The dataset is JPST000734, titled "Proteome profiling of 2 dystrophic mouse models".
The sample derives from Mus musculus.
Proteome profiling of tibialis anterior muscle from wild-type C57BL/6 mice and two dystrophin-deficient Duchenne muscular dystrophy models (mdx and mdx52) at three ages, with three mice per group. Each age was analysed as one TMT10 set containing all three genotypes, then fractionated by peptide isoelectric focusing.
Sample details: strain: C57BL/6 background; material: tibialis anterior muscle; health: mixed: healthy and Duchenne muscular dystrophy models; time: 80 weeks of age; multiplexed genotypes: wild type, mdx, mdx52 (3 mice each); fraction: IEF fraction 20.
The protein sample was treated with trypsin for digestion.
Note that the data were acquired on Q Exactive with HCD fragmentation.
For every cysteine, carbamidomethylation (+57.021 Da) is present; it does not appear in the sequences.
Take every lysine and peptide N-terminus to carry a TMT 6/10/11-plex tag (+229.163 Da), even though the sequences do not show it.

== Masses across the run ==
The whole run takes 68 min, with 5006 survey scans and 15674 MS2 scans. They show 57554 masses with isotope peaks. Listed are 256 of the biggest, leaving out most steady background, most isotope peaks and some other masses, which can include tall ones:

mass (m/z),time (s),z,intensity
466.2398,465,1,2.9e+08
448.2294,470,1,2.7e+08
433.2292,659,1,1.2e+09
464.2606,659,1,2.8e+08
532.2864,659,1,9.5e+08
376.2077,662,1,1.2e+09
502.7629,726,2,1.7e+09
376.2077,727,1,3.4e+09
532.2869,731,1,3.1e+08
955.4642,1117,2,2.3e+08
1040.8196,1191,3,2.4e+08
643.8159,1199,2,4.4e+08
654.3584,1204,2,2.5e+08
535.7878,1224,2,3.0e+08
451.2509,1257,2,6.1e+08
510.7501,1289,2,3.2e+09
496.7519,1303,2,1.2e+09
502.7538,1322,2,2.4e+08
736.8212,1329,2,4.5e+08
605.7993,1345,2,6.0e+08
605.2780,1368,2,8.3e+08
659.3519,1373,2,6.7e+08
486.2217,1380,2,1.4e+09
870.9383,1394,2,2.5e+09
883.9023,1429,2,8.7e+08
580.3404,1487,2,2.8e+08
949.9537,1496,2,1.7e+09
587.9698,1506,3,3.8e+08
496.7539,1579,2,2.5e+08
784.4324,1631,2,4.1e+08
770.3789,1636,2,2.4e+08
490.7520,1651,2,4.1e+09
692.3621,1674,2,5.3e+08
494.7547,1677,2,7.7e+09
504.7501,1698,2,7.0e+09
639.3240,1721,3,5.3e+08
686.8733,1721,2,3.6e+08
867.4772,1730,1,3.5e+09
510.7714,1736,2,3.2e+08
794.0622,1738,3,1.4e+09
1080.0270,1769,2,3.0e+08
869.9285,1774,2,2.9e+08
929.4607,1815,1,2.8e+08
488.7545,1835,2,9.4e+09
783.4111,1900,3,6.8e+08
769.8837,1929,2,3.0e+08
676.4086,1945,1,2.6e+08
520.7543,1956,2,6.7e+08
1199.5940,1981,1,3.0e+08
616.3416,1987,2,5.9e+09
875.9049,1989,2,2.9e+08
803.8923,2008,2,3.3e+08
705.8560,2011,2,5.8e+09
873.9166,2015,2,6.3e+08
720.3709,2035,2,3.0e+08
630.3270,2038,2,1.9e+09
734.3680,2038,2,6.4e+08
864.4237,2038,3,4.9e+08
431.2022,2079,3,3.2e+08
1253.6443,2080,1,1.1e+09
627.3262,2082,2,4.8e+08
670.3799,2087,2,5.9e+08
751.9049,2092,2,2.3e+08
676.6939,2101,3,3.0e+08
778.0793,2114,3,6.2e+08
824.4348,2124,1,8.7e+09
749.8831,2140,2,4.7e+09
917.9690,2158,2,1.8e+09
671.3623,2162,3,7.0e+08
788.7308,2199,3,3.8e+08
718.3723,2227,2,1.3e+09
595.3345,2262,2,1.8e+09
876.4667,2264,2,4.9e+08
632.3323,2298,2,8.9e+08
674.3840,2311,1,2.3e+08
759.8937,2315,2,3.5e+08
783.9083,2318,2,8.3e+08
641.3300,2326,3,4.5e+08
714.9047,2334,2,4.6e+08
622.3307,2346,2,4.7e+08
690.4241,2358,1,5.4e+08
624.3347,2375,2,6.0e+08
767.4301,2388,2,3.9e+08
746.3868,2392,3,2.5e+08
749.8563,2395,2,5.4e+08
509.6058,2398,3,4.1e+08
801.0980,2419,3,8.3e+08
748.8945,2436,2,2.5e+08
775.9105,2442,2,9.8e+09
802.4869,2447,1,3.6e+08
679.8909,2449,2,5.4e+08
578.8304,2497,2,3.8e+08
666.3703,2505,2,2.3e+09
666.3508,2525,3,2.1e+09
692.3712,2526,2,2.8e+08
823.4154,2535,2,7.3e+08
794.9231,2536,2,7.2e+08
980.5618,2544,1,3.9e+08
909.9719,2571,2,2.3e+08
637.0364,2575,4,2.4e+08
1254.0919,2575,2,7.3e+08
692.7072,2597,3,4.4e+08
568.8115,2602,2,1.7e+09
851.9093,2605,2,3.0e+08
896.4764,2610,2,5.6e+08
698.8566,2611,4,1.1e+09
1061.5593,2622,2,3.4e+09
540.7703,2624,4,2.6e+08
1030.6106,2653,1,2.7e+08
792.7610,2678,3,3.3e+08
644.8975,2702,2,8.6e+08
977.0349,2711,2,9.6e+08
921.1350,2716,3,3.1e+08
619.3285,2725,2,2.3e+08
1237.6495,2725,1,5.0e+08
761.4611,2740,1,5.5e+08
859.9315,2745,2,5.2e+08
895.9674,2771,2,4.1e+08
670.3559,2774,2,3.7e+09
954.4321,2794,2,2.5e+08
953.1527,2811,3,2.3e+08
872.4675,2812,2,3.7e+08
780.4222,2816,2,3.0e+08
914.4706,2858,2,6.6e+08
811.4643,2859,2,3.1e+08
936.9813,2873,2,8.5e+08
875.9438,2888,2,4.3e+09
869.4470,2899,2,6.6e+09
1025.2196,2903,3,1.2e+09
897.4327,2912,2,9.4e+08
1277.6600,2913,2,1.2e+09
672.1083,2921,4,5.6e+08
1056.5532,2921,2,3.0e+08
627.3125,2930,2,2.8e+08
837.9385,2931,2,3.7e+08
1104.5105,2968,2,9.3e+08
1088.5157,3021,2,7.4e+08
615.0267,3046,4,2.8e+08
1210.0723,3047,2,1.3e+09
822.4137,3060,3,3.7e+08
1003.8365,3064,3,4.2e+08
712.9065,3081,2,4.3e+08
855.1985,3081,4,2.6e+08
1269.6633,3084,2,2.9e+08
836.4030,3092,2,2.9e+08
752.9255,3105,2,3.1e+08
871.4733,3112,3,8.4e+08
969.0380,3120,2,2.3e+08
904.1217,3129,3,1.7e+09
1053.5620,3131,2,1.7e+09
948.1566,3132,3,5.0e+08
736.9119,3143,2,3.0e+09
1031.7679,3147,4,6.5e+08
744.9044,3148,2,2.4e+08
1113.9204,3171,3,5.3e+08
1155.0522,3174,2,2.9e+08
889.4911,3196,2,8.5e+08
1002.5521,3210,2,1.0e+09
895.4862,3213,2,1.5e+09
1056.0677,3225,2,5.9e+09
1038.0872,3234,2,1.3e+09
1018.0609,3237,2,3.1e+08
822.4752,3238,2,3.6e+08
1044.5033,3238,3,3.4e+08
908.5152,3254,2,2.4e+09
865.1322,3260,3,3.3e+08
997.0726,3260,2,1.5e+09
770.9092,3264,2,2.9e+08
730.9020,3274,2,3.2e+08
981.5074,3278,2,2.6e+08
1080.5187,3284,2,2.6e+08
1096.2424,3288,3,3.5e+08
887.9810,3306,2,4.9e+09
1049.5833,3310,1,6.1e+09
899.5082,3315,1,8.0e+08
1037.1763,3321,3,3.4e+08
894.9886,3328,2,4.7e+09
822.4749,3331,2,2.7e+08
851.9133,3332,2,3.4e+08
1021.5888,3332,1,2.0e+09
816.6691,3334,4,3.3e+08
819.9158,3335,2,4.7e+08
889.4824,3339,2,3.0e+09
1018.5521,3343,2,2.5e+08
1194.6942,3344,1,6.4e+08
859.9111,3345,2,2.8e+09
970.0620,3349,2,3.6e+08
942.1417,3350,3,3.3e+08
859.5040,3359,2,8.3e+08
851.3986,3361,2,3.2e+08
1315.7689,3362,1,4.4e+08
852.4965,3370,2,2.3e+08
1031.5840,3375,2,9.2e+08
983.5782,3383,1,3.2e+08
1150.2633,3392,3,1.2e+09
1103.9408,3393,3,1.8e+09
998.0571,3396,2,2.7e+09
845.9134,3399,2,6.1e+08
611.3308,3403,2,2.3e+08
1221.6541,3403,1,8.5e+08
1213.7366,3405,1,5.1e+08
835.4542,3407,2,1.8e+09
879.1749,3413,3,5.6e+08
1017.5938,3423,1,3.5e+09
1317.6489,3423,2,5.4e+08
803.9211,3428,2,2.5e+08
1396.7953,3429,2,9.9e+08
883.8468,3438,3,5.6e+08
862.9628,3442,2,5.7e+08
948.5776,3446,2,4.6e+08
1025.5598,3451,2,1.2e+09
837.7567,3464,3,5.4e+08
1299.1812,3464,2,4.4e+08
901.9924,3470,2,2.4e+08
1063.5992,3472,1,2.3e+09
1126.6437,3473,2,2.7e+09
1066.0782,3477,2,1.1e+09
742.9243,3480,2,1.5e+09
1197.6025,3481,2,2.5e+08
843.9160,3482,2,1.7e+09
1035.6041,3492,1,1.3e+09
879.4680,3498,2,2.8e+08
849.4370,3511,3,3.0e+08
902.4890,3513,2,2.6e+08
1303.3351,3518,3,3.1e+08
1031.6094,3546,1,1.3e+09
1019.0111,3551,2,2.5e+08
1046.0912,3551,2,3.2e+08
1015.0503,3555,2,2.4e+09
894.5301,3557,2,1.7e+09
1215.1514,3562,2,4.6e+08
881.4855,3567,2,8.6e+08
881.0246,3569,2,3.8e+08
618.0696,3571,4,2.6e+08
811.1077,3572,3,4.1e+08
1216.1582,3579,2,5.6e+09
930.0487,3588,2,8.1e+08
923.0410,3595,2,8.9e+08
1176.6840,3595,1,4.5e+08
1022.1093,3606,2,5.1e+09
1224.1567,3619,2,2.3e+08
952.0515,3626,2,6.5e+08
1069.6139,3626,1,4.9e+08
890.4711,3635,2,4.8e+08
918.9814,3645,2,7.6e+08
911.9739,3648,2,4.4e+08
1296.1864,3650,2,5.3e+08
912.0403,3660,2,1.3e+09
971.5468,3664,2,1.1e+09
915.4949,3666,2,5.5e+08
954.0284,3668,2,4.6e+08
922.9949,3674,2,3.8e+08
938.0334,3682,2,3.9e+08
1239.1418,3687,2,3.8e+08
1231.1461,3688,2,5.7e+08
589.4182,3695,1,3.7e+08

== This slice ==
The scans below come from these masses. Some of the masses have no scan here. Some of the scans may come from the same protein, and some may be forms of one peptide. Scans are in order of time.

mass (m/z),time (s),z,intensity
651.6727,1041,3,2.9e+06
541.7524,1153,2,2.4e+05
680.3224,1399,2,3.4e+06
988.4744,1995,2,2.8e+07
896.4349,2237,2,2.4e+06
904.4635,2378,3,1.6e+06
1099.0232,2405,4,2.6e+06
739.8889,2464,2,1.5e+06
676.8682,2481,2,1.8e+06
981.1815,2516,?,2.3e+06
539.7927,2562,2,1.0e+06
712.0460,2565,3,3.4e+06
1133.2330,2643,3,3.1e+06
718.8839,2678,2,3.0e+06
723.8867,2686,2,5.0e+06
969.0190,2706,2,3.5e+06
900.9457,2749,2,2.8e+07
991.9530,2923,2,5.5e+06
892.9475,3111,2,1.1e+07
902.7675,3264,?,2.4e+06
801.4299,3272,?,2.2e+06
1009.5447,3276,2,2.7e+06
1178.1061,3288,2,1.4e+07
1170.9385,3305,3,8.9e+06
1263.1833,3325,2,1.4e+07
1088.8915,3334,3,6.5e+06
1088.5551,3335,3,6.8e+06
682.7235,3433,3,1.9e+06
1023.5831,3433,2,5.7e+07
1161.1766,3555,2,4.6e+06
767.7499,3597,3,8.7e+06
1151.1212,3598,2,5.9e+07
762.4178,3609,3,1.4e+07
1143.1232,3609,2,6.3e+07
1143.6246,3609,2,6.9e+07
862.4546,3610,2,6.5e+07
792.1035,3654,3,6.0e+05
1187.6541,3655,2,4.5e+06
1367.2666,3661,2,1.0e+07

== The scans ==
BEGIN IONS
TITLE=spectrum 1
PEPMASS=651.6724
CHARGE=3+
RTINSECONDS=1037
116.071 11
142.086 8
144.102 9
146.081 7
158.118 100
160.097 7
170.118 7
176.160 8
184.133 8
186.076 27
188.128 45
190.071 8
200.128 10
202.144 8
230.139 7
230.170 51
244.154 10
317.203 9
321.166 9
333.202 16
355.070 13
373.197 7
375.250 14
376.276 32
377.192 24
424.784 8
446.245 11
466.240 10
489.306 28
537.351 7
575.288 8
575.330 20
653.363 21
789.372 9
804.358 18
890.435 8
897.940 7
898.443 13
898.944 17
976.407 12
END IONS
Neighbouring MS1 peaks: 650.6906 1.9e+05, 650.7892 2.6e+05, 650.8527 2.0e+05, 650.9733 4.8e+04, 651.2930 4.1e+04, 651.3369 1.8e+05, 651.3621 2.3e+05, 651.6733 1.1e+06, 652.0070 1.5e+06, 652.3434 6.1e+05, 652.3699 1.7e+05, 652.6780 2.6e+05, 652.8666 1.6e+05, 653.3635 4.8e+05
Sequences that fit:
* SEEGGDGDEKDK - 99%
From: Plasma membrane calcium-transporting ATPase 1 (Atp2b1, G5E829)
Assigned peaks:
230.17: tag ion
376.28: y1+
489.31: y4++
575.33: y6++
804.36: b6+
976.41: b8+
446.25: b2+
789.37: b11++
317.20: b1+
424.78: y3++
575.29: b3+

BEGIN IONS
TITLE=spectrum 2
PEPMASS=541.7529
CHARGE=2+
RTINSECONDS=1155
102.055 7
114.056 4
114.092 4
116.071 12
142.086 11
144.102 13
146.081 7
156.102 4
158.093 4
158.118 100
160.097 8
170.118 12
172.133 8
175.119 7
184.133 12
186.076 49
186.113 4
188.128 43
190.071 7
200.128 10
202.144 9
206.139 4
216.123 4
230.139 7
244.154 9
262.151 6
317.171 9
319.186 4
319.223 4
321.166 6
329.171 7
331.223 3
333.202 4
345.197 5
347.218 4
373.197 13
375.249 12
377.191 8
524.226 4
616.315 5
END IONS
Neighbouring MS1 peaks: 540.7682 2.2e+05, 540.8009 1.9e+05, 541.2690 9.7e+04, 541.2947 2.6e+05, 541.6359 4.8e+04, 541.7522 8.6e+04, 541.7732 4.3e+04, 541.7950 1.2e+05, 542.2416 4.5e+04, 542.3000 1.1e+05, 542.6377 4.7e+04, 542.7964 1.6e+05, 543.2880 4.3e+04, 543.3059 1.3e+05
Sequences that fit:
* DMSEESR - 90%
From: Intraflagellar transport protein 140 homolog (Ift140, E9PY46)
Assigned peaks:
175.12: y1+
102.06: imm(E)
262.15: y2+
345.20: b1+
158.09: y1-NH3+

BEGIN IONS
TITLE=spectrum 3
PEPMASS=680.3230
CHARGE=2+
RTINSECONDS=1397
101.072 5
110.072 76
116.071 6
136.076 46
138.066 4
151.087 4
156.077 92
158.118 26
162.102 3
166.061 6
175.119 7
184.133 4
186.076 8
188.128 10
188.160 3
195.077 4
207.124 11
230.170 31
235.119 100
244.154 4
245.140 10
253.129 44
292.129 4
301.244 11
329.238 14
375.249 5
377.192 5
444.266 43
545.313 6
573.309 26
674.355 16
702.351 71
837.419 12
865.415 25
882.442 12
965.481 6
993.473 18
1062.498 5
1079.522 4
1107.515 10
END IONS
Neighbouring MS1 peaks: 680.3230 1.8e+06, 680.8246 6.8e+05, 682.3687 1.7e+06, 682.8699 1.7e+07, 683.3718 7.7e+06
Sequences that fit:
* VDEEYQNPH - 99%
From: Phosphorylase b kinase regulatory subunit alpha, skeletal muscle isoform (Phka1, P18826)
Assigned peaks:
235.12: y2-H2O+
156.08: y1+
110.07: imm(H)
702.35: b4+
136.08: imm(Y)
253.13: y2+
444.27: b2+
230.17: tag ion
573.31: b3+
865.42: b5+
993.47: b6+
674.36: a4+
329.24: b1+
837.42: a5+
301.24: a1+
1107.52: b7+
545.31: a3+
965.48: a6+
101.07: imm(Q)
1079.52: a7+
292.13: internal YQ
138.07: y1-H2O+

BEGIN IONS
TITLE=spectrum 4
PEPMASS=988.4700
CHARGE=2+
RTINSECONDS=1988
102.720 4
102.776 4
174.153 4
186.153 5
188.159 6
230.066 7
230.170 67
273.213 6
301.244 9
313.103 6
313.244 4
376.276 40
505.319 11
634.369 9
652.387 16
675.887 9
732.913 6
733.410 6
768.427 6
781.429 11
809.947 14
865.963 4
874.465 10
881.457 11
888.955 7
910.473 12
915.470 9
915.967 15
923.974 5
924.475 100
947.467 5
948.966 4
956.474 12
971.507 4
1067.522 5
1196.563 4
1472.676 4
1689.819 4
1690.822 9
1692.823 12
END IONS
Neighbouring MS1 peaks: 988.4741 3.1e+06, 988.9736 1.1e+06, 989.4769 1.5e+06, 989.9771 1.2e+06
Sequences that fit: unidentified

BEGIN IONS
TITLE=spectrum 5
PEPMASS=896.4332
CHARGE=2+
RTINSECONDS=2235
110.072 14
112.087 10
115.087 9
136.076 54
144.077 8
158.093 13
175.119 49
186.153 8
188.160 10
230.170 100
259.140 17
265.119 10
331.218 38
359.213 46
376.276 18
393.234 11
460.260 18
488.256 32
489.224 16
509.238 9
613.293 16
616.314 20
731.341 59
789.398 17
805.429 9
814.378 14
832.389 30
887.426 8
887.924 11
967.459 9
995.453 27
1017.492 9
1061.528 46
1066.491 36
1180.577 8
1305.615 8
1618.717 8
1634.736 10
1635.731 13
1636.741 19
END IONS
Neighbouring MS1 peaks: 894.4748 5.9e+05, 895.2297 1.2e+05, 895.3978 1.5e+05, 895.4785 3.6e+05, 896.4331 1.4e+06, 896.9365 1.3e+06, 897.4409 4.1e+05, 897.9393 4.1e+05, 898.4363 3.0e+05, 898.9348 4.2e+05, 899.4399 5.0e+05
Sequences that fit:
* Q[Deamidated]EQDTYALSSYTR - 99%
From: Acetyl-CoA acetyltransferase, mitochondrial (Acat1, Q8QZT1)
Assigned peaks:
230.17: tag ion
731.34: b4+
136.08: imm(Y)
175.12: y1+
359.21: b1+
1061.53: y9+
331.22: a1+
1066.49: b7+
488.26: b2+
832.39: b5+
995.45: b6+
616.31: b3+
460.26: a2+
259.14: y2-NH3+
613.29: y5+
814.38: b5-H2O+
158.09: y1-NH3+
887.92: prec-NH3++
112.09: imm(R-NH3)
265.12: internal TY
967.46: a6+
509.24: y4-NH3+
887.43: prec-H2O++

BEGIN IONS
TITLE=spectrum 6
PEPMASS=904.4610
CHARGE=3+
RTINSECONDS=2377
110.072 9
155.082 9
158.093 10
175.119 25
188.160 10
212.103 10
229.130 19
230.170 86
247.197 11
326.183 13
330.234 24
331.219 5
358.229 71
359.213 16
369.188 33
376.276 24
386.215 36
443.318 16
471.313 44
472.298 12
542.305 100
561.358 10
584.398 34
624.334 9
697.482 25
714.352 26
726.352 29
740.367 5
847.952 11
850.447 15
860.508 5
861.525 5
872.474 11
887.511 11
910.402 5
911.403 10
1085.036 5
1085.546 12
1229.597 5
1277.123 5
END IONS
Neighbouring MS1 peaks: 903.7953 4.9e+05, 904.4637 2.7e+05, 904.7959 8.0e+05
Sequences that fit:
* QILLSTEEDSGAGPPRDGDGVPGGR picked at isotope +2 - 90%
From: Rho guanine nucleotide exchange factor 1 (Arhgef1, Q61210)
Assigned peaks:
542.31: y6+
230.17: tag ion
358.23: b1+
471.31: b2+
386.22: y4+
584.40: b3+
369.19: y4-NH3+
726.35: y16++
714.35: y8+
175.12: y1+
697.48: b4+
330.23: a1+
443.32: a2+
212.10: internal PGG
158.09: y1-NH3+
155.08: internal GP

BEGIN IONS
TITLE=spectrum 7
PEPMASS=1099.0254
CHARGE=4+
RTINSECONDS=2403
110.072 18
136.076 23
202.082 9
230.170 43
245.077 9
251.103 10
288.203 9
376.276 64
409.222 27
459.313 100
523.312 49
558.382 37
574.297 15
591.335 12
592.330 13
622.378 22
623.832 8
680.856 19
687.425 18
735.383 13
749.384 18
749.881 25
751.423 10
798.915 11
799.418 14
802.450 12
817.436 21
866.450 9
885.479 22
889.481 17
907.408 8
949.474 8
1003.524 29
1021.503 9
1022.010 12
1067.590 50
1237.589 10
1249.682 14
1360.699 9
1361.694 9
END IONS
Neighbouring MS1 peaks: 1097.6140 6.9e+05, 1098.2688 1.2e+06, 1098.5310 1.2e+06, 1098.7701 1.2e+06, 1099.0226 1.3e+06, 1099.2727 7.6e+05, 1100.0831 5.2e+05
Sequences that fit:
* RQTSDSSVGVNHVSSTTSLGEDYEDDDLVNSDEVM[Oxidation]K picked at isotope +3 - 90%
From: Atlastin-2 (Atl2, Q6PA06)
Assigned peaks:
459.31: y2-CH4SO+
376.28: y1+
523.31: y2+
230.17: tag ion
558.38: y3-CH4SO+
1003.52: y7-CH4SO+
409.22: b5++
749.88: b12++ iso1
136.08: imm(Y)
622.38: y3+
817.44: b5+
680.86: b11++
687.43: y4-CH4SO+
110.07: imm(H)
749.38: b12++
889.48: y6-CH4SO+
574.30: b9++
799.42: b5-H2O+
802.45: y5-CH4SO+
1022.01: b18-NH3++
798.92: b13++
751.42: y4+
1237.59: b22++
1361.69: b11+ iso1
866.45: y5+
245.08: internal ED
1360.70: b11+
202.08: internal NS
1021.50: b18-H2O++
623.83: b10++

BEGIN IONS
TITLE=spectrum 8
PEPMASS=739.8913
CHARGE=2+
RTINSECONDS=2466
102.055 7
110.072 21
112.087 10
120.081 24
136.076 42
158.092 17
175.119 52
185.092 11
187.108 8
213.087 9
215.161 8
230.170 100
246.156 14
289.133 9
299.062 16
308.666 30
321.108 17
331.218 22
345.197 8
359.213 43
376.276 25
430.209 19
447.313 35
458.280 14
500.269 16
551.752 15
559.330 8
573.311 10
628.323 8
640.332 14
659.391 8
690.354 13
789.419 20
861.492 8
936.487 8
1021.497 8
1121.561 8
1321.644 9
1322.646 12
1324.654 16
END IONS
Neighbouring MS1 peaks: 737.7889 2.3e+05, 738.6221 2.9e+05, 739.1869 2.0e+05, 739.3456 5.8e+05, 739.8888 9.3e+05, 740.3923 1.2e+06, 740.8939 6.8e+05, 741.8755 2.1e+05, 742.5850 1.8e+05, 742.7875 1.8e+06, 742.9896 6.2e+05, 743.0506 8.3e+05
Sequences that fit:
* EVTTEFTVD[Dehydrated]AR - 75%
* EVTTEFT[Dehydrated]VDAR - 10%
Localization is not certain.
From: Filamin-C (Flnc, Q8VHX6)
Assigned peaks (top candidate):
230.17: tag ion
175.12: y1+
359.21: b1+
120.08: imm(F)
331.22: a1+
789.42: b5+
158.09: y1-NH3+
246.16: y2+
458.28: b2+
690.35: y6+
112.09: imm(R-NH3)
936.49: b6+
559.33: b3+
1021.50: y9+
102.06: imm(E)

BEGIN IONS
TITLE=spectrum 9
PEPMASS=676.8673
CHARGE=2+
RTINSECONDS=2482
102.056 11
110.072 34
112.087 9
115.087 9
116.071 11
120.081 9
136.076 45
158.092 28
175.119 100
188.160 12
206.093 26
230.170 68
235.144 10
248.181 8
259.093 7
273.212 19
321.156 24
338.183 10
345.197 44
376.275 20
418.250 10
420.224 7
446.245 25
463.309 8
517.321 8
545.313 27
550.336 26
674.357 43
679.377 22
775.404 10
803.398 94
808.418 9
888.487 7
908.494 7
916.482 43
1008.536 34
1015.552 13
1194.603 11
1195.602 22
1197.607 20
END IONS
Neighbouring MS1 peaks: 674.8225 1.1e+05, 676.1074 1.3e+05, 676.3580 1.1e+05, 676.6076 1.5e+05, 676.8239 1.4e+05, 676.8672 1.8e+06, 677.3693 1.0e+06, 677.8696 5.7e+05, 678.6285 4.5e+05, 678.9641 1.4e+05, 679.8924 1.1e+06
Sequences that fit:
* DTVEEIVYR - 99%
From: Chromodomain-helicase-DNA-binding protein 1-like (Chd1l, Q9CXF7)
Assigned peaks:
175.12: y1+
803.40: b5+
230.17: tag ion
136.08: imm(Y)
345.20: b1+
916.48: b6+
674.36: b4+
1008.54: y8+
158.09: y1-NH3+
545.31: b3+
550.34: y4+
446.25: b2+
321.16: y2-NH3+
679.38: y5+
1015.55: b7+
102.06: imm(E)
338.18: y2+
775.40: a5+
418.25: a2+
808.42: y6+
112.09: imm(R-NH3)
517.32: a3+
420.22: y3-NH3+
259.09: internal EE
888.49: a6+

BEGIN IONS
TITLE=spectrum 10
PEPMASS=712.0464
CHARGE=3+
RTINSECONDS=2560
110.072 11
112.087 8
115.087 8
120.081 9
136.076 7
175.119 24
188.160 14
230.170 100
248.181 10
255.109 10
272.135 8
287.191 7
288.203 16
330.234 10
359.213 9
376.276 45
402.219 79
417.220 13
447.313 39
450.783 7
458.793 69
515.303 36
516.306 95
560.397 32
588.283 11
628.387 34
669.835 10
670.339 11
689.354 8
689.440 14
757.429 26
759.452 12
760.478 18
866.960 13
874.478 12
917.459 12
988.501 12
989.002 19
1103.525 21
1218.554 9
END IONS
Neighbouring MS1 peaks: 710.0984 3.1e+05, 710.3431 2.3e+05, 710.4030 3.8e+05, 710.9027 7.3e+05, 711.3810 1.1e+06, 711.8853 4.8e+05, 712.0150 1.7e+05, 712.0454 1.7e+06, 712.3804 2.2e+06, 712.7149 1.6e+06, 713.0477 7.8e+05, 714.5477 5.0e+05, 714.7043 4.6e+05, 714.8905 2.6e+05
Sequences that fit:
* GDLLECADDRAELAK - 99%
From: Albumin (Alb, P07724)
Assigned peaks:
230.17: tag ion
516.31: y7++
402.22: b2+
458.79: y6++
376.28: y1+
447.31: y2+
515.30: b3+
628.39: b4+
560.40: y3+
757.43: b5+
1103.53: b8+
760.48: y5+
689.44: y4+
866.96: y13++
988.50: b7+
917.46: b6+
1218.55: b9+
689.35: y10++
112.09: imm(R-NH3)
272.14: internal DR
287.19: b1+

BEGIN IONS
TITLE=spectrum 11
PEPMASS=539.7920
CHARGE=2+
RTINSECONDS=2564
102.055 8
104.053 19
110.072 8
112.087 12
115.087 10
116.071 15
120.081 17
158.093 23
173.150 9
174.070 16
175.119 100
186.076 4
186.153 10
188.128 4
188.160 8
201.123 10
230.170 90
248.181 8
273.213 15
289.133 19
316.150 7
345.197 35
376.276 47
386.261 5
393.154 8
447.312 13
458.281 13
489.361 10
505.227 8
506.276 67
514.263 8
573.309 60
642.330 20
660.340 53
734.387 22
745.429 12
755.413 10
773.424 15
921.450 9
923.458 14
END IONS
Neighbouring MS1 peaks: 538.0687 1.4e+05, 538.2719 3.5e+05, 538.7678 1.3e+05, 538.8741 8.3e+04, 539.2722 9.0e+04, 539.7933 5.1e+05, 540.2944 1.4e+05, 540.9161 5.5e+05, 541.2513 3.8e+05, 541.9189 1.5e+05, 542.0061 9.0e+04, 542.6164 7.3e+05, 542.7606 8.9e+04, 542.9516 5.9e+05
Sequences that fit:
* DIDSLMR - 98%
From: Phospholipid-transporting ATPase IA (Atp8a1, P70704)
Assigned peaks:
175.12: y1+
230.17: tag ion
506.28: y4+
573.31: b3+
660.34: b4+
345.20: b1+
158.09: y1-NH3+
734.39: y6+
642.33: b4-H2O+
104.05: imm(M)
289.13: y2-NH3+
773.42: b5+
458.28: b2+
745.43: a5+
112.09: imm(R-NH3)
201.12: internal SL
755.41: b5-H2O+
316.15: internal IDS

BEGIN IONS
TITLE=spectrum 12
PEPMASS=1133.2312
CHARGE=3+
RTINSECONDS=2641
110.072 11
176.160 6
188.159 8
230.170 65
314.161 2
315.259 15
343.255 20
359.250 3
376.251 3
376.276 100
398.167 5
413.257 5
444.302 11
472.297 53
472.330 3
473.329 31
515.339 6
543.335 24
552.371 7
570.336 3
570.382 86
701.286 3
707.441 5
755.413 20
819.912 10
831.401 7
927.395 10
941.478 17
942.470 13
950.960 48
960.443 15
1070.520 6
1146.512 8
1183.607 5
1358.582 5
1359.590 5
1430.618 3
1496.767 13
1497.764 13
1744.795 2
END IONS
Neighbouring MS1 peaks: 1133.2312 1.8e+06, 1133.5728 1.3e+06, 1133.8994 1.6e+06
Sequences that fit:
* LEAPDADELPRSDFDPGQDTYQHPPK picked at isotope +1 - 98%
From: Aconitate hydratase, mitochondrial (Aco2, Q99KI0)
Assigned peaks:
376.28: y1+
570.38: y3+
230.17: tag ion
472.30: b2+
950.96: b15++
473.33: y2+
543.34: b3+
755.41: b5+
343.26: b1+
941.48: b7+
315.26: a1+
1497.76: y11+ iso1
1496.77: y11+
444.30: a2+
110.07: imm(H)
819.91: b13++
552.37: y3-H2O+
515.34: a3+
1070.52: b8+
398.17: internal DPGQ
707.44: y4+
1183.61: b9+
359.25: y1-NH3+

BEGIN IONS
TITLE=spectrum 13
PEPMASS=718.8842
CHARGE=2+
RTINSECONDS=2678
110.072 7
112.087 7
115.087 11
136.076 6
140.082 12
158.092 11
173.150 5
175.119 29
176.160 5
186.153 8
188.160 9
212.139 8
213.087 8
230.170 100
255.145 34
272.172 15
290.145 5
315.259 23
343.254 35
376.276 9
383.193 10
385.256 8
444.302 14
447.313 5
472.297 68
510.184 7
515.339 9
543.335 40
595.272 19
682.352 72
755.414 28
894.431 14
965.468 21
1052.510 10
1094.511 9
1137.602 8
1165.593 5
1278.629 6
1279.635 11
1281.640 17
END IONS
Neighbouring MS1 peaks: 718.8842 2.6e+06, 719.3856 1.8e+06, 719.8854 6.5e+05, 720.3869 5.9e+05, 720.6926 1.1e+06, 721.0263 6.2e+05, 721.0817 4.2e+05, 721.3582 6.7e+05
Sequences that fit:
* LEAPDAD[Dehydrated]ELPR - 75%
* LEAPDADE[Dehydrated]LPR - 10%
Localization is not certain.
From: Aconitate hydratase, mitochondrial (Aco2, Q99KI0)
Assigned peaks (top candidate):
230.17: tag ion
682.35: y6+
472.30: b2+
543.34: b3+
343.25: b1+
255.15: y2-NH3+
175.12: y1+
755.41: b5+
315.26: a1+
965.47: y9+
272.17: y2+
444.30: a2+
894.43: y8+
158.09: y1-NH3+
1052.51: b8+
1094.51: y10+
515.34: a3+
385.26: y3+
1137.60: a9+
213.09: internal PD
112.09: imm(R-NH3)
510.18: internal PDAD[Dehydrated]E
1165.59: b9+

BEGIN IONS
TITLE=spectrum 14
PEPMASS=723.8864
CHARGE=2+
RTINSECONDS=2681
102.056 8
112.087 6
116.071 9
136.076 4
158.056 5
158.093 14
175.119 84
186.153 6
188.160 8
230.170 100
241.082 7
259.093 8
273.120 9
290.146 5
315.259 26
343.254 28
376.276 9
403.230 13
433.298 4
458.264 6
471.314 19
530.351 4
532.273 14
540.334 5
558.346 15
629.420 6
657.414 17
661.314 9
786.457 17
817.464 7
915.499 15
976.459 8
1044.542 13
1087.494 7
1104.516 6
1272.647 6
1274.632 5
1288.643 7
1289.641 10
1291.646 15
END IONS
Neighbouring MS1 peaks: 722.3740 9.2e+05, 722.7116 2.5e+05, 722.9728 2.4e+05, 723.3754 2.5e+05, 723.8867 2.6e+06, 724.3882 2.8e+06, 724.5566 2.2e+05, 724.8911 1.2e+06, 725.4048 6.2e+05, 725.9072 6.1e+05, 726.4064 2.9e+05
Sequences that fit:
* IQSVEEELDR - 75%
Assigned peaks:
230.17: tag ion
175.12: y1+
343.25: b1+
315.26: a1+
471.31: b2+
657.41: b4+
786.46: b5+
915.50: b6+
558.35: b3+
532.27: y4+
158.09: y1-NH3+
403.23: y3+
1044.54: b7+
273.12: y2-NH3+
661.31: y5+
102.06: imm(E)
259.09: internal EE
976.46: y8+
1087.49: y9-NH3+
241.08: internal EE-H2O
1272.65: b9+
112.09: imm(R-NH3)
1104.52: y9+
629.42: a4+
540.33: b3-H2O+
290.15: y2+
530.35: a3+

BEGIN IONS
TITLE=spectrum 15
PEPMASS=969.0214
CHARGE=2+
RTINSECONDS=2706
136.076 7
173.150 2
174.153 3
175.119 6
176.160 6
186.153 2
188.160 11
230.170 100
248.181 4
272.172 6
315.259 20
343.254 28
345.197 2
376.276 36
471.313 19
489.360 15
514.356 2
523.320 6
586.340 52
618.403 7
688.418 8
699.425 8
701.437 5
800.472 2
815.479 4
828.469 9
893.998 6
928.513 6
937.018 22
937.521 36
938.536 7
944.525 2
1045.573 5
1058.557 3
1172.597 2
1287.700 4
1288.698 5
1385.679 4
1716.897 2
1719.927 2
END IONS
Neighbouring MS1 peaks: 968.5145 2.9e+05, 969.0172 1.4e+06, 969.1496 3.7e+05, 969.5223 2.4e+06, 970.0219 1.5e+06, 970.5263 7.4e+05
Sequences that fit:
* IQDLETENM[Oxidation]ELK - 99%
From: PTB domain-containing engulfment adapter protein 1 (Gulp1, Q8K2A1)
Assigned peaks:
230.17: tag ion
586.34: b3+
937.52: prec-CH4SO++ iso1
376.28: y1+
343.25: b1+
937.02: prec-CH4SO++
315.26: a1+
471.31: b2+
489.36: y2+
828.47: b5+
699.43: b4+
618.40: y3+
1288.70: y9-CH4SO+ iso1
701.44: y4-CH4SO+
1045.57: y7-CH4SO+
1287.70: y9-CH4SO+
815.48: y5-CH4SO+
1058.56: b7+
1172.60: b8+
800.47: a5+
944.53: y6-CH4SO+

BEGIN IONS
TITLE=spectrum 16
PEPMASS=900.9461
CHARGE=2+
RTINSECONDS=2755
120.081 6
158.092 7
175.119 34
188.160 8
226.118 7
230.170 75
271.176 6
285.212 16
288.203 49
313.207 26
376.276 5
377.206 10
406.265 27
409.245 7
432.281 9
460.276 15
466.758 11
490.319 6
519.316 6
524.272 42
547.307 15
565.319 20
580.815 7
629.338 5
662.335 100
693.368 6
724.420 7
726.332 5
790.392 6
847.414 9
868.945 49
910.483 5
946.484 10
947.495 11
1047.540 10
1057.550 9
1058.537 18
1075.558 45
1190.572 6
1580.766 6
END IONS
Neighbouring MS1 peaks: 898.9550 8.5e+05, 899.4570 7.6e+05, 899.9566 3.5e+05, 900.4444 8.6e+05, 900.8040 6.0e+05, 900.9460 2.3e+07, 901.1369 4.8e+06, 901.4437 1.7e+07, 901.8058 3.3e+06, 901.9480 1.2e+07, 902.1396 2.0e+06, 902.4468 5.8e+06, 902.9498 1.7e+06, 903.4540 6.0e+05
Sequences that fit:
* M[Oxidation]FSN[Deamidated]QGVCTLEIR - 99%
From: Myosin-binding protein C, slow-type (Mybpc1, Q6P6L5)
Assigned peaks:
662.34: b4-CH4SO+
230.17: tag ion
288.20: y2+
868.95: prec-CH4SO++
1075.56: y9+
524.27: b2+
175.12: y1+
1058.54: y9-NH3+
547.31: b3-CH4SO+
460.28: b2-CH4SO+
947.50: y8+
946.48: b7-CH4SO+
377.21: b1+
847.41: b6-CH4SO+
1057.55: y9-H2O+
158.09: y1-NH3+
271.18: y2-NH3+
1190.57: y10+
120.08: imm(F)
790.39: b5-CH4SO+
726.33: b4+

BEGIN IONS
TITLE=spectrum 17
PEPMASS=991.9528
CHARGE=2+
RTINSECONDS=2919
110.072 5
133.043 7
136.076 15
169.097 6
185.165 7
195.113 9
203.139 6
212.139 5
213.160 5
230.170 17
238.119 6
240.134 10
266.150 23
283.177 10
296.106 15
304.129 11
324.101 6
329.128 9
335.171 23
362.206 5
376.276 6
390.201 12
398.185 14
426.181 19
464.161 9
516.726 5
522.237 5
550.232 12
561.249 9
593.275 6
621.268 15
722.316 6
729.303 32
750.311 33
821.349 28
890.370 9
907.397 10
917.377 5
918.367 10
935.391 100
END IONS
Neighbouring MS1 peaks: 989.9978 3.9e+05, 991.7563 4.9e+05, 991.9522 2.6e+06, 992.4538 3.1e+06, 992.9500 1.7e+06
Sequences that fit:
* CCAEANPPACYGTVLA - 90%
From: Albumin (Alb, P07724)
Assigned peaks:
935.39: b6+
750.31: b4+
821.35: b5+
266.15: internal PPA
426.18: internal PPAC
230.17: tag ion
296.11: internal CY-CO
621.27: b3+
136.08: imm(Y)
550.23: b2+
390.20: b1+
907.40: a6+
918.37: b6-NH3+
195.11: internal PP
329.13: internal PAC
133.04: imm(C(cam))
185.17: internal VL-CO
203.14: y2+
722.32: a4+
593.28: a3+
169.10: internal PA
324.10: internal CY
522.24: a2+
917.38: b6-H2O+
362.21: a1+
213.16: internal VL

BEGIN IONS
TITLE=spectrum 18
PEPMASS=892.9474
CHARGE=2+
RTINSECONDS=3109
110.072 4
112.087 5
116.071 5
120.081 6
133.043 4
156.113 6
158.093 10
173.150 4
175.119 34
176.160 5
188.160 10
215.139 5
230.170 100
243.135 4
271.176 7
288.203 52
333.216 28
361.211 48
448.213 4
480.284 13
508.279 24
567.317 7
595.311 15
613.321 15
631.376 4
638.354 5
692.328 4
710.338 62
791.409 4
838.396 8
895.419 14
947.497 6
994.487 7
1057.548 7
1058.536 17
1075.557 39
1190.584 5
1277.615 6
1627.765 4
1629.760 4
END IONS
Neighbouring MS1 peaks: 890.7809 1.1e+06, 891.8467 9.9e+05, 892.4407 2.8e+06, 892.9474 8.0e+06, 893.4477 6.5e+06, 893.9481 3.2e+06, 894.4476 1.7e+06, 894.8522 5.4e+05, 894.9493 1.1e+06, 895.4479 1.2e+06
Compared with scan 16, this peptide measures about 16.00 Da lighter. The peaks in common include that scan's y1+, y2+, y8+, y9+ and y10+. Moved by the same mass: that scan's b1+ to 361.21, b2+ to 508.28, b4+ to 710.34.
Sequences that fit:
* MFSN[Deamidated]QGVCTLEIR - 99%
From: Myosin-binding protein C, slow-type (Mybpc1, Q6P6L5)
Assigned peaks:
230.17: tag ion
710.34: b4+
288.20: y2+
361.21: b1+
1075.56: y9+
175.12: y1+
333.22: a1+
508.28: b2+
1058.54: y9-NH3+
595.31: b3+
895.42: b6+
480.28: a2+
158.09: y1-NH3+
838.40: b5+
994.49: b7+
271.18: y2-NH3+
1057.55: y9-H2O+
567.32: a3+
120.08: imm(F)
947.50: y8+
1277.62: y11+
215.14: internal TL
112.09: imm(R-NH3)
1190.58: y10+
692.33: b4-H2O+
133.04: imm(C(cam))
791.41: y6+
243.14: internal LE
631.38: y5+

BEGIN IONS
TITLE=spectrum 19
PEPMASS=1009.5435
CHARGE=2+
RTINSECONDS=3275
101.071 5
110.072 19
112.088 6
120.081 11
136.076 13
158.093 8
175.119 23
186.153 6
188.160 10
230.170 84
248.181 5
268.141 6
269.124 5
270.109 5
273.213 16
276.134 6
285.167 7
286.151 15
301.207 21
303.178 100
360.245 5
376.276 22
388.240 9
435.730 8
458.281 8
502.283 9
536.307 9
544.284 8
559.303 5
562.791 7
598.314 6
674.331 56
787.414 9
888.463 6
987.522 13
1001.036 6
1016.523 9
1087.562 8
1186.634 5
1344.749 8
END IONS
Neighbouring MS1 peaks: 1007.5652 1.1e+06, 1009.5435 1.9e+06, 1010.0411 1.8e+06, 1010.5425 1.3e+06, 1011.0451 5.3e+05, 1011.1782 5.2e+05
Sequences that fit:
* ASNGDITQAVSLLTDQR - 99%
From: Ubiquitin carboxyl-terminal hydrolase 28 (Usp28, Q5I043)
Assigned peaks:
303.18: y2+
230.17: tag ion
674.33: b5+
175.12: y1+
301.21: b1+
273.21: a1+
286.15: y2-NH3+
1016.52: b8+
388.24: b2+
787.41: b6+
502.28: b3+
158.09: y1-NH3+
1087.56: b9+
1344.75: y12+
285.17: y2-H2O+
112.09: imm(R-NH3)
888.46: b7+
1001.04: prec-NH3++
559.30: b4+
101.07: imm(Q)
1186.63: b10+
360.25: a2+

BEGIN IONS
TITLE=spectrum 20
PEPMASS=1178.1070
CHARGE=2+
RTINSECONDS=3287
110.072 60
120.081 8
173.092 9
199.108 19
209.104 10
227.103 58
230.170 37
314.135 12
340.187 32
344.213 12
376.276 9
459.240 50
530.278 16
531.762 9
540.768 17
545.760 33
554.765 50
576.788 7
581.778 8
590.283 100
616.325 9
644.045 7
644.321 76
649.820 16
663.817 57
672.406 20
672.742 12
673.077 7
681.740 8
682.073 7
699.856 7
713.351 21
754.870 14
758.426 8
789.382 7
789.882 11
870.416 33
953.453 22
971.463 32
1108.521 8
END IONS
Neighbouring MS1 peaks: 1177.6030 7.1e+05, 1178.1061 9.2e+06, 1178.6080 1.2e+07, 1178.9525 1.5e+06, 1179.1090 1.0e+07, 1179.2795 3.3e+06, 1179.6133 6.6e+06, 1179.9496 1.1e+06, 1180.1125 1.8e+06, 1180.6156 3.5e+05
Sequences that fit:
* NDANPETHAFVTSPEIVTAL - 90%
From: Aconitate hydratase, mitochondrial (Aco2, Q99KI0)
Assigned peaks:
644.32: b4+
110.07: imm(H)
227.10: internal PE
663.82: b10++
459.24: b2+
230.17: tag ion
870.42: b6+
340.19: internal PEI
971.46: b7+
953.45: b7-H2O+
713.35: b11++
199.11: internal PE-CO
530.28: b3+
754.87: b12-H2O++
314.14: internal SPE
344.21: b1+
209.10: internal HA
173.09: internal TA
616.33: a4+
1108.52: b8+
120.08: imm(F)

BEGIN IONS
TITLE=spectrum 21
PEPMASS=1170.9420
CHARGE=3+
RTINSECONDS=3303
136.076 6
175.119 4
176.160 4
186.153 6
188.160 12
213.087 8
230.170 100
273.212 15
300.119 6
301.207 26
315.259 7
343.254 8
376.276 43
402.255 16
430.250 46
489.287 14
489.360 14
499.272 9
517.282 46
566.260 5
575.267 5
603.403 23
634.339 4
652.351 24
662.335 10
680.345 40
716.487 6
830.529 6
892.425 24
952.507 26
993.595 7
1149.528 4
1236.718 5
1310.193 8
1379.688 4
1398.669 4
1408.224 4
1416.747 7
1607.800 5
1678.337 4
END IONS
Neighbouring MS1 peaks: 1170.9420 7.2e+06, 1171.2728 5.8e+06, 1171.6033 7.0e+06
Sequences that fit:
* AESYPDSSTLVIDVAERD[Dehydrated]DSGVYNINLK - 40%
* AESYPDSSTLVIDVAERDD[Dehydrated]SGVYNINLK - 40%
* AESYPDSSTLVIDVAE[Dehydrated]RDDSGVYNINLK - 5%
Localization is not certain.
From: Myosin-binding protein C, slow-type (Mybpc1, Q6P6L5)
Assigned peaks (top candidate):
230.17: tag ion
517.28: b3+
430.25: b2+
376.28: y1+
680.35: b4+
952.51: y15++
301.21: b1+
652.35: a4+
892.43: b6+
603.40: y3+
402.26: a2+
273.21: a1+
489.36: y2+
489.29: a3+
662.34: b4-H2O+
499.27: b3-H2O+
1310.19: y22++
213.09: internal PD
993.60: y6+
300.12: internal PDS
830.53: y5+
136.08: imm(Y)
716.49: y4+
1607.80: b13+
1236.72: y9+
1379.69: b11+
1149.53: b9-H2O+

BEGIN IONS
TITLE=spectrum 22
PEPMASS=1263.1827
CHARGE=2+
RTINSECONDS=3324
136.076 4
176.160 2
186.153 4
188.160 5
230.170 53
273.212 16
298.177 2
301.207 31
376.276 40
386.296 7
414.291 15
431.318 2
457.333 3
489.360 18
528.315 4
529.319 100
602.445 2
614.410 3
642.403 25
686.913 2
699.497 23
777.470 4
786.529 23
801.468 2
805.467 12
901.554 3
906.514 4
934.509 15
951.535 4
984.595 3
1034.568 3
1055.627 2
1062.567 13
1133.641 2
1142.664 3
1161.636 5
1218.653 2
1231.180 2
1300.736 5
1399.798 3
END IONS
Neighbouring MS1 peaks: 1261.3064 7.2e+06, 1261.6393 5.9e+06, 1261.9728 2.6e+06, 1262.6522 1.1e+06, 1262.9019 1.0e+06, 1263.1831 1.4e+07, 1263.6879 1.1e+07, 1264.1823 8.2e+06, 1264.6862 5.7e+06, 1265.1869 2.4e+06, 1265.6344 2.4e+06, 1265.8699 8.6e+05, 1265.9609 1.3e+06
Sequences that fit:
* AIDIYEQVGTSAM[Oxidation]DSPLLK - 99%
From: Alpha-soluble NSF attachment protein (Napa, Q9DB05)
Assigned peaks:
529.32: b3+
230.17: tag ion
376.28: y1+
301.21: b1+
642.40: b4+
786.53: y5+
699.50: y4+
489.36: y2+
273.21: a1+
934.51: b6+
414.29: b2+
1062.57: b7+
805.47: b5+
386.30: a2+
1161.64: b8+
1300.74: y11-CH4SO+
136.08: imm(Y)
906.51: a6+
777.47: a5+
614.41: a4+
984.60: y7-CH4SO+
901.55: y6+
1034.57: a7+
1142.66: y9-CH4SO+
1399.80: y12-CH4SO+
1231.18: prec-CH4SO++
1218.65: b9+
602.45: y3+
1055.63: y8-CH4SO+
1133.64: a8+
298.18: internal SPL

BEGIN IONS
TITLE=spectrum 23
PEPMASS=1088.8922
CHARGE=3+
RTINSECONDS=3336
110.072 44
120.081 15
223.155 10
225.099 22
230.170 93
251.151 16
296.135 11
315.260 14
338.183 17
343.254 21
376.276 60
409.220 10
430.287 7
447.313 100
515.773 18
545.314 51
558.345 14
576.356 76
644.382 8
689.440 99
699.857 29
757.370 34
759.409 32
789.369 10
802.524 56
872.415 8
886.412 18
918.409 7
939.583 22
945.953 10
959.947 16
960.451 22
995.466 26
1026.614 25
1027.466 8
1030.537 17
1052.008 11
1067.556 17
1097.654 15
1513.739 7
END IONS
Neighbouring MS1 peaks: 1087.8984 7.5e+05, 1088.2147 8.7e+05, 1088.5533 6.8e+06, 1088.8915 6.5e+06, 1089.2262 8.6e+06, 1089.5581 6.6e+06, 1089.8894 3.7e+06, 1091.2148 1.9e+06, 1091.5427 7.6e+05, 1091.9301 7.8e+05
Sequences that fit:
* LSDVDRDGM[Oxidation]LDDEEFALASHLIEAK picked at isotope +1 - 99%
From: EH domain-containing protein 2 (Ehd2, Q8BH64)
Assigned peaks:
447.31: y2+
689.44: y4+
230.17: tag ion
576.36: y3+
376.28: y1+
802.52: y5+
545.31: b3+
110.07: imm(H)
759.41: b5+
1026.61: y7+
225.10: internal SH
939.58: y6+
343.25: b1+
515.77: b7++
338.18: internal SHL
1030.54: b7+
251.15: internal HL
120.08: imm(F)
1097.65: y8+
558.35: y3-H2O+
315.26: a1+
296.14: internal ASH
789.37: b12++
223.16: internal HL-CO
409.22: internal LASH
644.38: b4+
1027.47: b16++
918.41: b14++
1513.74: b12-CH4SO+
430.29: b2+

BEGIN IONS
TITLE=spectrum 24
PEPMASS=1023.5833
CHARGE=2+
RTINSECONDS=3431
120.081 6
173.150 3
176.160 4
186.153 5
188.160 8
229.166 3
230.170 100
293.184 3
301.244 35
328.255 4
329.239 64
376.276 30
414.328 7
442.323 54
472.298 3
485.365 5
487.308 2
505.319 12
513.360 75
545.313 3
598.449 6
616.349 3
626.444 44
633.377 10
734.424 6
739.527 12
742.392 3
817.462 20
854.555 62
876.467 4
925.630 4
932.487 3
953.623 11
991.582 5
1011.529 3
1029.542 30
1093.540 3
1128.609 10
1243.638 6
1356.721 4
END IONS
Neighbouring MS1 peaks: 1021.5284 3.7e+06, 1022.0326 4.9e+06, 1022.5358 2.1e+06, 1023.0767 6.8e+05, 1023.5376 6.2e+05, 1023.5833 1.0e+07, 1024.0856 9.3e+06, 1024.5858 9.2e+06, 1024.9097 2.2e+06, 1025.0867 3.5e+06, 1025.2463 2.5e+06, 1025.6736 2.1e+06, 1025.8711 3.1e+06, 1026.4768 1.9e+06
Sequences that fit:
* VLALLDVPDM[Oxidation]TQEK - 99%
From: Golgi-resident adenosine 3',5'-bisphosphate 3'-phosphatase (Bpnt2, Q80V26)
Assigned peaks:
230.17: tag ion
513.36: b3+
329.24: b1+
854.56: b6+
442.32: b2+
626.44: b4+
301.24: a1+
1029.54: y7-CH4SO+
376.28: y1+
817.46: y5-CH4SO+
505.32: y2+
739.53: b5+
953.62: b7+
633.38: y3+
1128.61: y8-CH4SO+
414.33: a2+
598.45: a4+
1243.64: y9-CH4SO+
734.42: y4+
991.58: prec-CH4SO++
485.37: a3+
1356.72: y10-CH4SO+
925.63: a7+
616.35: y3-NH3+
1093.54: y7+
932.49: y6-CH4SO+
487.31: y2-H2O+

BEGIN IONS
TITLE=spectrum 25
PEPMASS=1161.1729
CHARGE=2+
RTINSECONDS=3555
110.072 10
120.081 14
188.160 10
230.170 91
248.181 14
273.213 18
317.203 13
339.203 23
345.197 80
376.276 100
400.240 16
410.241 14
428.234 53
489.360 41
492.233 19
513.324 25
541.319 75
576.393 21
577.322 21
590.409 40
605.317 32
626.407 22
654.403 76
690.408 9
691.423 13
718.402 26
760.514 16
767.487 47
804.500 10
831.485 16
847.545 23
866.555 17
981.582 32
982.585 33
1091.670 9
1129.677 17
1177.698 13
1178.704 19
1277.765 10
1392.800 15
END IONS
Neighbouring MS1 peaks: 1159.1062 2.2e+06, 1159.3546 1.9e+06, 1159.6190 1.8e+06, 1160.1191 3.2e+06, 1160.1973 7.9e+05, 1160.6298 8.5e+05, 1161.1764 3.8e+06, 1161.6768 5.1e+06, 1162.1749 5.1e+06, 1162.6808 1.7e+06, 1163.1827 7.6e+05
Sequences that fit:
* DM[Oxidation]LILVDVSGSVSGLTLK - 99%
From: Voltage-dependent calcium channel subunit alpha-2/delta-1 (Cacna2d1, O08532)
Assigned peaks:
376.28: y1+
230.17: tag ion
345.20: b1+
654.40: b4-CH4SO+
541.32: b3-CH4SO+
428.23: b2-CH4SO+
767.49: b5-CH4SO+
489.36: y2+
590.41: y3+
982.59: b7-CH4SO+ iso1
605.32: b3+
981.58: b7-CH4SO+
718.40: b4+
847.55: y6+
577.32: a3+
492.23: b2+
866.56: b6-CH4SO+
760.51: y5+
831.49: b5+
1177.70: y10+
317.20: a1+
690.41: a4+

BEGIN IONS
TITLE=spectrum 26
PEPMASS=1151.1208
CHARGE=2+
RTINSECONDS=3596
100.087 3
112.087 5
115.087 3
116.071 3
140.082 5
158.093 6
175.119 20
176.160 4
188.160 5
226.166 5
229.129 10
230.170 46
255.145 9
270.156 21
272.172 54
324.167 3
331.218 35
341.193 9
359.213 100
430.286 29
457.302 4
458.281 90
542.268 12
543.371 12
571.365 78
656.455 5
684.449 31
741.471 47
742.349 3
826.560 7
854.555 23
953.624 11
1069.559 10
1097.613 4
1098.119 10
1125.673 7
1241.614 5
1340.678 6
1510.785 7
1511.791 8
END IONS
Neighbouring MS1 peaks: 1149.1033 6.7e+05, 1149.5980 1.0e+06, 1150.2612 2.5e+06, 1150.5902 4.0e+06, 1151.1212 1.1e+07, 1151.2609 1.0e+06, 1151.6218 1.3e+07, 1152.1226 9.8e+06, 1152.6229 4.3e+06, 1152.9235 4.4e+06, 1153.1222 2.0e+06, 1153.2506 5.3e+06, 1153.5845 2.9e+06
Sequences that fit: unassigned

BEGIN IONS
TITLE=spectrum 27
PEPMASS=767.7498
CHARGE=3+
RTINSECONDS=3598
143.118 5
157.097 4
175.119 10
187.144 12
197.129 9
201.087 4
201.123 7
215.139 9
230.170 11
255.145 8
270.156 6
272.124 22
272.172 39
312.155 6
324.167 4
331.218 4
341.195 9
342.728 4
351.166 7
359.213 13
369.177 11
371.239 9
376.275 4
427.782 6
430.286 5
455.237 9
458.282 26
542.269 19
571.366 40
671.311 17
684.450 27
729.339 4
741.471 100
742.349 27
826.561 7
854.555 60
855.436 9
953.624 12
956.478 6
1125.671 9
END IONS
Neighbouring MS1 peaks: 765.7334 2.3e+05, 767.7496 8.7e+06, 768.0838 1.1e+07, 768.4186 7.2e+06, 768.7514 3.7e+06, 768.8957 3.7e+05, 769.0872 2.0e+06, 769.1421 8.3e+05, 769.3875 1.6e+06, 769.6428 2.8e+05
Sequences that fit: unidentified

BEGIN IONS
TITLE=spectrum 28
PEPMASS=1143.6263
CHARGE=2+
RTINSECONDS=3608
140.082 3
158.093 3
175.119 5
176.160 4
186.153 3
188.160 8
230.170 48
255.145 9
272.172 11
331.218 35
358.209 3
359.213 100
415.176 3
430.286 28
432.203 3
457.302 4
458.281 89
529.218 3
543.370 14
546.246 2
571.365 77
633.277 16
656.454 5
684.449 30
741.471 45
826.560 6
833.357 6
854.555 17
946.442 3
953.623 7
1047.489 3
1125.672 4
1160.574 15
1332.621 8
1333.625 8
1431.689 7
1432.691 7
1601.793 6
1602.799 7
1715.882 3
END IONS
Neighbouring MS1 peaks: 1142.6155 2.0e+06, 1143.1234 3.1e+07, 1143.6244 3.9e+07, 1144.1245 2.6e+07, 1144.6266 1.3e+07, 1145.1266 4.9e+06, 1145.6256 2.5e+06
Sequences that fit:
* EVLLGIVGDLTIAESNCPR picked at isotope +1 - 99%
From: Collagen, type VI, alpha 3 (Col6a3, J3QQ16)
Assigned peaks:
359.21: b1+
458.28: b2+
571.37: b3+
230.17: tag ion
741.47: b5+
331.22: a1+
684.45: b4+
430.29: a2+
854.56: b6+
633.28: y5+
1160.57: y10+
543.37: a3+
272.17: y2+
255.15: y2-NH3+
1333.63: y12+ iso1
1332.62: y12+
1602.80: y15+ iso1
1432.69: y13+ iso1
1431.69: y13+
953.62: b7+
1601.79: y15+
826.56: a6+
833.36: y7+
656.45: a4+
175.12: y1+
1125.67: b9+
946.44: y8+
529.22: y4-NH3+
1047.49: y9+
415.18: y3-NH3+
432.20: y3+
158.09: y1-NH3+
546.25: y4+

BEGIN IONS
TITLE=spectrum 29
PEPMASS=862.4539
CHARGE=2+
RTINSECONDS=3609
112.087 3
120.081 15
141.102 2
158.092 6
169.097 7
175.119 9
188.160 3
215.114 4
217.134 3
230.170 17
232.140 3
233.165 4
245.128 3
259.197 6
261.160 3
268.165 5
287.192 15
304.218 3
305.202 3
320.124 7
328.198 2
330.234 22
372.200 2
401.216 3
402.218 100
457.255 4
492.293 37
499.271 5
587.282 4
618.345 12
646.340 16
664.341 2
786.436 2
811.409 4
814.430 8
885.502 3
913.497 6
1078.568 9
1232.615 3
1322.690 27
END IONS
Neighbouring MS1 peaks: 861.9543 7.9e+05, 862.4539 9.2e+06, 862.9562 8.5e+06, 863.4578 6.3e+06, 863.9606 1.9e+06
Sequences that fit:
* GDPFPAVFGDFLGR - 99%
From: Filamin-C (Flnc, Q8VHX6)
Assigned peaks:
402.22: b2+
492.29: y4+
1322.69: y12+
230.17: tag ion
646.34: b4+
287.19: b1+
120.08: imm(F)
618.35: a4+
175.12: y1+
1078.57: y10+
814.43: b6+
169.10: internal PA
320.12: internal FGD
259.20: a1+
158.09: y1-NH3+
913.50: b7+
499.27: b3+
268.17: internal PAV
233.17: internal FL-CO
215.11: y2-NH3+
811.41: y7+
587.28: internal PAVFGD
1232.62: b10+
217.13: internal PF-CO
232.14: y2+
245.13: internal PF
261.16: internal FL
112.09: imm(R-NH3)
885.50: a7+
786.44: a6+
664.34: y6+
328.20: y3-NH3+
141.10: internal PA-CO

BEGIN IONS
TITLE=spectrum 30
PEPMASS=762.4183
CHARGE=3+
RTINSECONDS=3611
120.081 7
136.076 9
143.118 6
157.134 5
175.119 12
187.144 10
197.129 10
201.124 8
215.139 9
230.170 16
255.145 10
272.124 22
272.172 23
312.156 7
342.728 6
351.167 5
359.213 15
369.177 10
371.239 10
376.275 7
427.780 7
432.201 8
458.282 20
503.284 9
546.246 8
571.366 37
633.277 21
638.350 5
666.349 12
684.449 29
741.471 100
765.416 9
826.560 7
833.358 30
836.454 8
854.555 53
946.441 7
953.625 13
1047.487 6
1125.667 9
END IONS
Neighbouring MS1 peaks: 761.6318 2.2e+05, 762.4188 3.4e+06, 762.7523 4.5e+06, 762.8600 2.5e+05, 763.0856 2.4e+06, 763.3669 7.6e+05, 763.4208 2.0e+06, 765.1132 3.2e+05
Sequences that fit:
* EVLLGIVGDLTIAESNCPR - 99%
From: Collagen, type VI, alpha 3 (Col6a3, J3QQ16)
Assigned peaks:
741.47: b5+
854.56: b6+
571.37: b3+
833.36: y7+
684.45: b4+
272.17: y2+
272.12: internal VGD
633.28: y5+
458.28: b2+
230.17: tag ion
359.21: b1+
953.63: b7+
175.12: y1+
187.14: internal LT-CO
255.15: y2-NH3+
197.13: internal LT-H2O
1125.67: b9+
215.14: internal LT
432.20: y3+
546.25: y4+
826.56: a6+
946.44: y8+
1047.49: y9+

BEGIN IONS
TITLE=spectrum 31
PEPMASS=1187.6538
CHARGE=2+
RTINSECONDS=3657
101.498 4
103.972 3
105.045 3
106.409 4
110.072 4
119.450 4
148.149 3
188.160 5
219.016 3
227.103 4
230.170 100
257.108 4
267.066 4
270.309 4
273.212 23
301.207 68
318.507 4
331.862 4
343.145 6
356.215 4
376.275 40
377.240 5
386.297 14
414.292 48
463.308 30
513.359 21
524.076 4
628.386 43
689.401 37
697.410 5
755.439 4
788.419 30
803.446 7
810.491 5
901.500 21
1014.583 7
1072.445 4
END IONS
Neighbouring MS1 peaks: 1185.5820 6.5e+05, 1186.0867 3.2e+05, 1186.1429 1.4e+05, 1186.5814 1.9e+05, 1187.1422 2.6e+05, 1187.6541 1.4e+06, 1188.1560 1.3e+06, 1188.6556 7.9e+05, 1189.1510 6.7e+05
Sequences that fit:
* AIVDCIISIVEENPESK - 99%
From: Coatomer subunit gamma-2 (Copg2, Q9QXK3)
Assigned peaks:
230.17: tag ion
301.21: b1+
414.29: b2+
628.39: b4+
376.28: y1+
689.40: y4+
463.31: y2+
788.42: b5+
273.21: a1+
901.50: b6+
513.36: b3+
386.30: a2+
1014.58: b7+
803.45: y5+
227.10: internal PE

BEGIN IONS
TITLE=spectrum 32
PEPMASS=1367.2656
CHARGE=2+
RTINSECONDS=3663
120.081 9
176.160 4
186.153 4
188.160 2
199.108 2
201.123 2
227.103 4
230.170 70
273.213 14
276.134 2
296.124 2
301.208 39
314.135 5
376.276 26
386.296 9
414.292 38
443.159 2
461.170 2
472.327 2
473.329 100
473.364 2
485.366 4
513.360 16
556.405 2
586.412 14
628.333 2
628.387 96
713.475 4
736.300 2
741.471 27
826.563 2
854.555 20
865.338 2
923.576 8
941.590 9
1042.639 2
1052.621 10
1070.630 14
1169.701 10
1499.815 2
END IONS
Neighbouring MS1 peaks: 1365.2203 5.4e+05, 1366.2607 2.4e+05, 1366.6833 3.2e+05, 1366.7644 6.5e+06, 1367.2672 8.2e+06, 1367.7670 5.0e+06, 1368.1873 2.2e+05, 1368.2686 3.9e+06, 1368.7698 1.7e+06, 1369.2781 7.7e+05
Sequences that fit:
* ALVDILSEVPESM[Oxidation]FQEILPK picked at isotope +1 - 90%
* ALVDILSEVP[Oxidation]ESMFQEILPK picked at isotope +1 - 5%
Localization is not certain.
From: Myb-binding protein 1A (Mybbp1a, Q7TPV4)
Assigned peaks (top candidate):
473.33: y2+
628.39: b4+
230.17: tag ion
301.21: b1+
414.29: b2+
741.47: b5+
376.28: y1+
854.56: b6+
513.36: b3+
586.41: y3+
273.21: a1+
1070.63: b8+
1052.62: b8-H2O+
1169.70: b9+
386.30: a2+
120.08: imm(F)
941.59: b7+
923.58: b7-H2O+
314.14: internal PES
485.37: a3+
227.10: internal PE
713.48: a5+
199.11: internal PE-CO
461.17: internal PESM[Oxidation]
276.13: internal FQ
736.30: internal PESM[Oxidation]FQ
1042.64: a8+
201.12: internal LS
826.56: a6+
296.12: internal PES-H2O

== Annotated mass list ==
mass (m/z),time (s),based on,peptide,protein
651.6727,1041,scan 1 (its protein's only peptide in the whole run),SEEGGDGDEKDK,Atp2b1 (rests on one peptide)
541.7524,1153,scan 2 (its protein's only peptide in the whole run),DMSEESR,Ift140 (rests on one peptide)
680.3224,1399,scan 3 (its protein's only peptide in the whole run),VDEEYQNPH,Phka1 (rests on one peptide)
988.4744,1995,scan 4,unlabelled,-
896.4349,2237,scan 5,Q[Deamidated]EQDTYALSSYTR,Acat1
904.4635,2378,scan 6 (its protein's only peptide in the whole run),QILLSTEEDSGAGPPRDGDGVPGGR picked at isotope +2,Arhgef1 (rests on one peptide)
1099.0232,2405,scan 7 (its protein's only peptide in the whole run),RQTSDSSVGVNHVSSTTSLGEDYEDDDLVNSDEVM[Oxidation]K picked at isotope +3,Atl2 (rests on one peptide)
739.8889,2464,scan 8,EVTTEFTVD[Dehydrated]AR (site uncertain),Flnc
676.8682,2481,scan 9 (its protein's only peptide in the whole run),DTVEEIVYR,Chd1l (rests on one peptide)
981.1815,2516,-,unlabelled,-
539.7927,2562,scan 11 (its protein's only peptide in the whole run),DIDSLMR,Atp8a1 (rests on one peptide)
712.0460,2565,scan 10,GDLLECADDRAELAK,Alb
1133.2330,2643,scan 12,LEAPDADELPRSDFDPGQDTYQHPPK picked at isotope +1,Aco2
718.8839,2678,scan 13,LEAPDAD[Dehydrated]ELPR (site uncertain),Aco2
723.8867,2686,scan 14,IQSVEEELDR (uncertain),-
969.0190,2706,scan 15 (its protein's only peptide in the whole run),IQDLETENM[Oxidation]ELK,Gulp1 (rests on one peptide)
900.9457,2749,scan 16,M[Oxidation]FSN[Deamidated]QGVCTLEIR,Mybpc1
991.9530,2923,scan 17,CCAEANPPACYGTVLA,Alb
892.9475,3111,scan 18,MFSN[Deamidated]QGVCTLEIR,Mybpc1
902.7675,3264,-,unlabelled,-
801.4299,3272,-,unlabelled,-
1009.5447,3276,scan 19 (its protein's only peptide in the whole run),ASNGDITQAVSLLTDQR,Usp28 (rests on one peptide)
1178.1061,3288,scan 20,NDANPETHAFVTSPEIVTAL,Aco2
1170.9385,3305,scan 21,AESYPDSSTLVIDVAERD[Dehydrated]DSGVYNINLK (site uncertain),Mybpc1
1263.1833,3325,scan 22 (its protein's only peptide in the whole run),AIDIYEQVGTSAM[Oxidation]DSPLLK,Napa (rests on one peptide)
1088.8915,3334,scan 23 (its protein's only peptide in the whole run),LSDVDRDGM[Oxidation]LDDEEFALASHLIEAK picked at isotope +1,Ehd2 (rests on one peptide)
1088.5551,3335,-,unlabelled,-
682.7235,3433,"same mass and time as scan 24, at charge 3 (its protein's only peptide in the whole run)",VLALLDVPDM[Oxidation]TQEK,Bpnt2 (rests on one peptide)
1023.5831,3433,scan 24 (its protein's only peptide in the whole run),VLALLDVPDM[Oxidation]TQEK,Bpnt2 (rests on one peptide)
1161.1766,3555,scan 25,DM[Oxidation]LILVDVSGSVSGLTLK,Cacna2d1
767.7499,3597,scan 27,unlabelled,-
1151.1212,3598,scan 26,unlabelled,-
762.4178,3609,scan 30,EVLLGIVGDLTIAESNCPR,Col6a3
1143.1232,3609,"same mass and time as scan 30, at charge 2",EVLLGIVGDLTIAESNCPR,Col6a3
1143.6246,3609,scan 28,EVLLGIVGDLTIAESNCPR picked at isotope +1,Col6a3
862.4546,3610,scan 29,GDPFPAVFGDFLGR,Flnc
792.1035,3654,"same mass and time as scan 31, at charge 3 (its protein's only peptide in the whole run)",AIVDCIISIVEENPESK,Copg2 (rests on one peptide)
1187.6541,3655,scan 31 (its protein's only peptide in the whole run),AIVDCIISIVEENPESK,Copg2 (rests on one peptide)
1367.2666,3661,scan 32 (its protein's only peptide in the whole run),ALVDILSEVPESM[Oxidation]FQEILPK picked at isotope +1 (site uncertain),Mybbp1a (rests on one peptide)

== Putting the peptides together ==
- Scans 8 and 29: 2 peptides of Filamin-C (Flnc, Q8VHX6). These scans cover residues 1269-1279 and 2216-2229 of its 2726 residues.
- Scans 10 and 17: 2 peptides of Albumin (Alb, P07724). These scans cover residues 272-286 and 384-399 of its 608 residues.
- Scans 12, 13 and 20: 3 peptides of Aconitate hydratase, mitochondrial (Aco2, Q99KI0). These scans cover residues 480-499 and 524-549 of its 780 residues.
- Scans 16, 18 and 21: 2 peptides of Myosin-binding protein C, slow-type (Mybpc1, Q6P6L5). These scans cover residues 576-603 and 1078-1090 of its 1124 residues.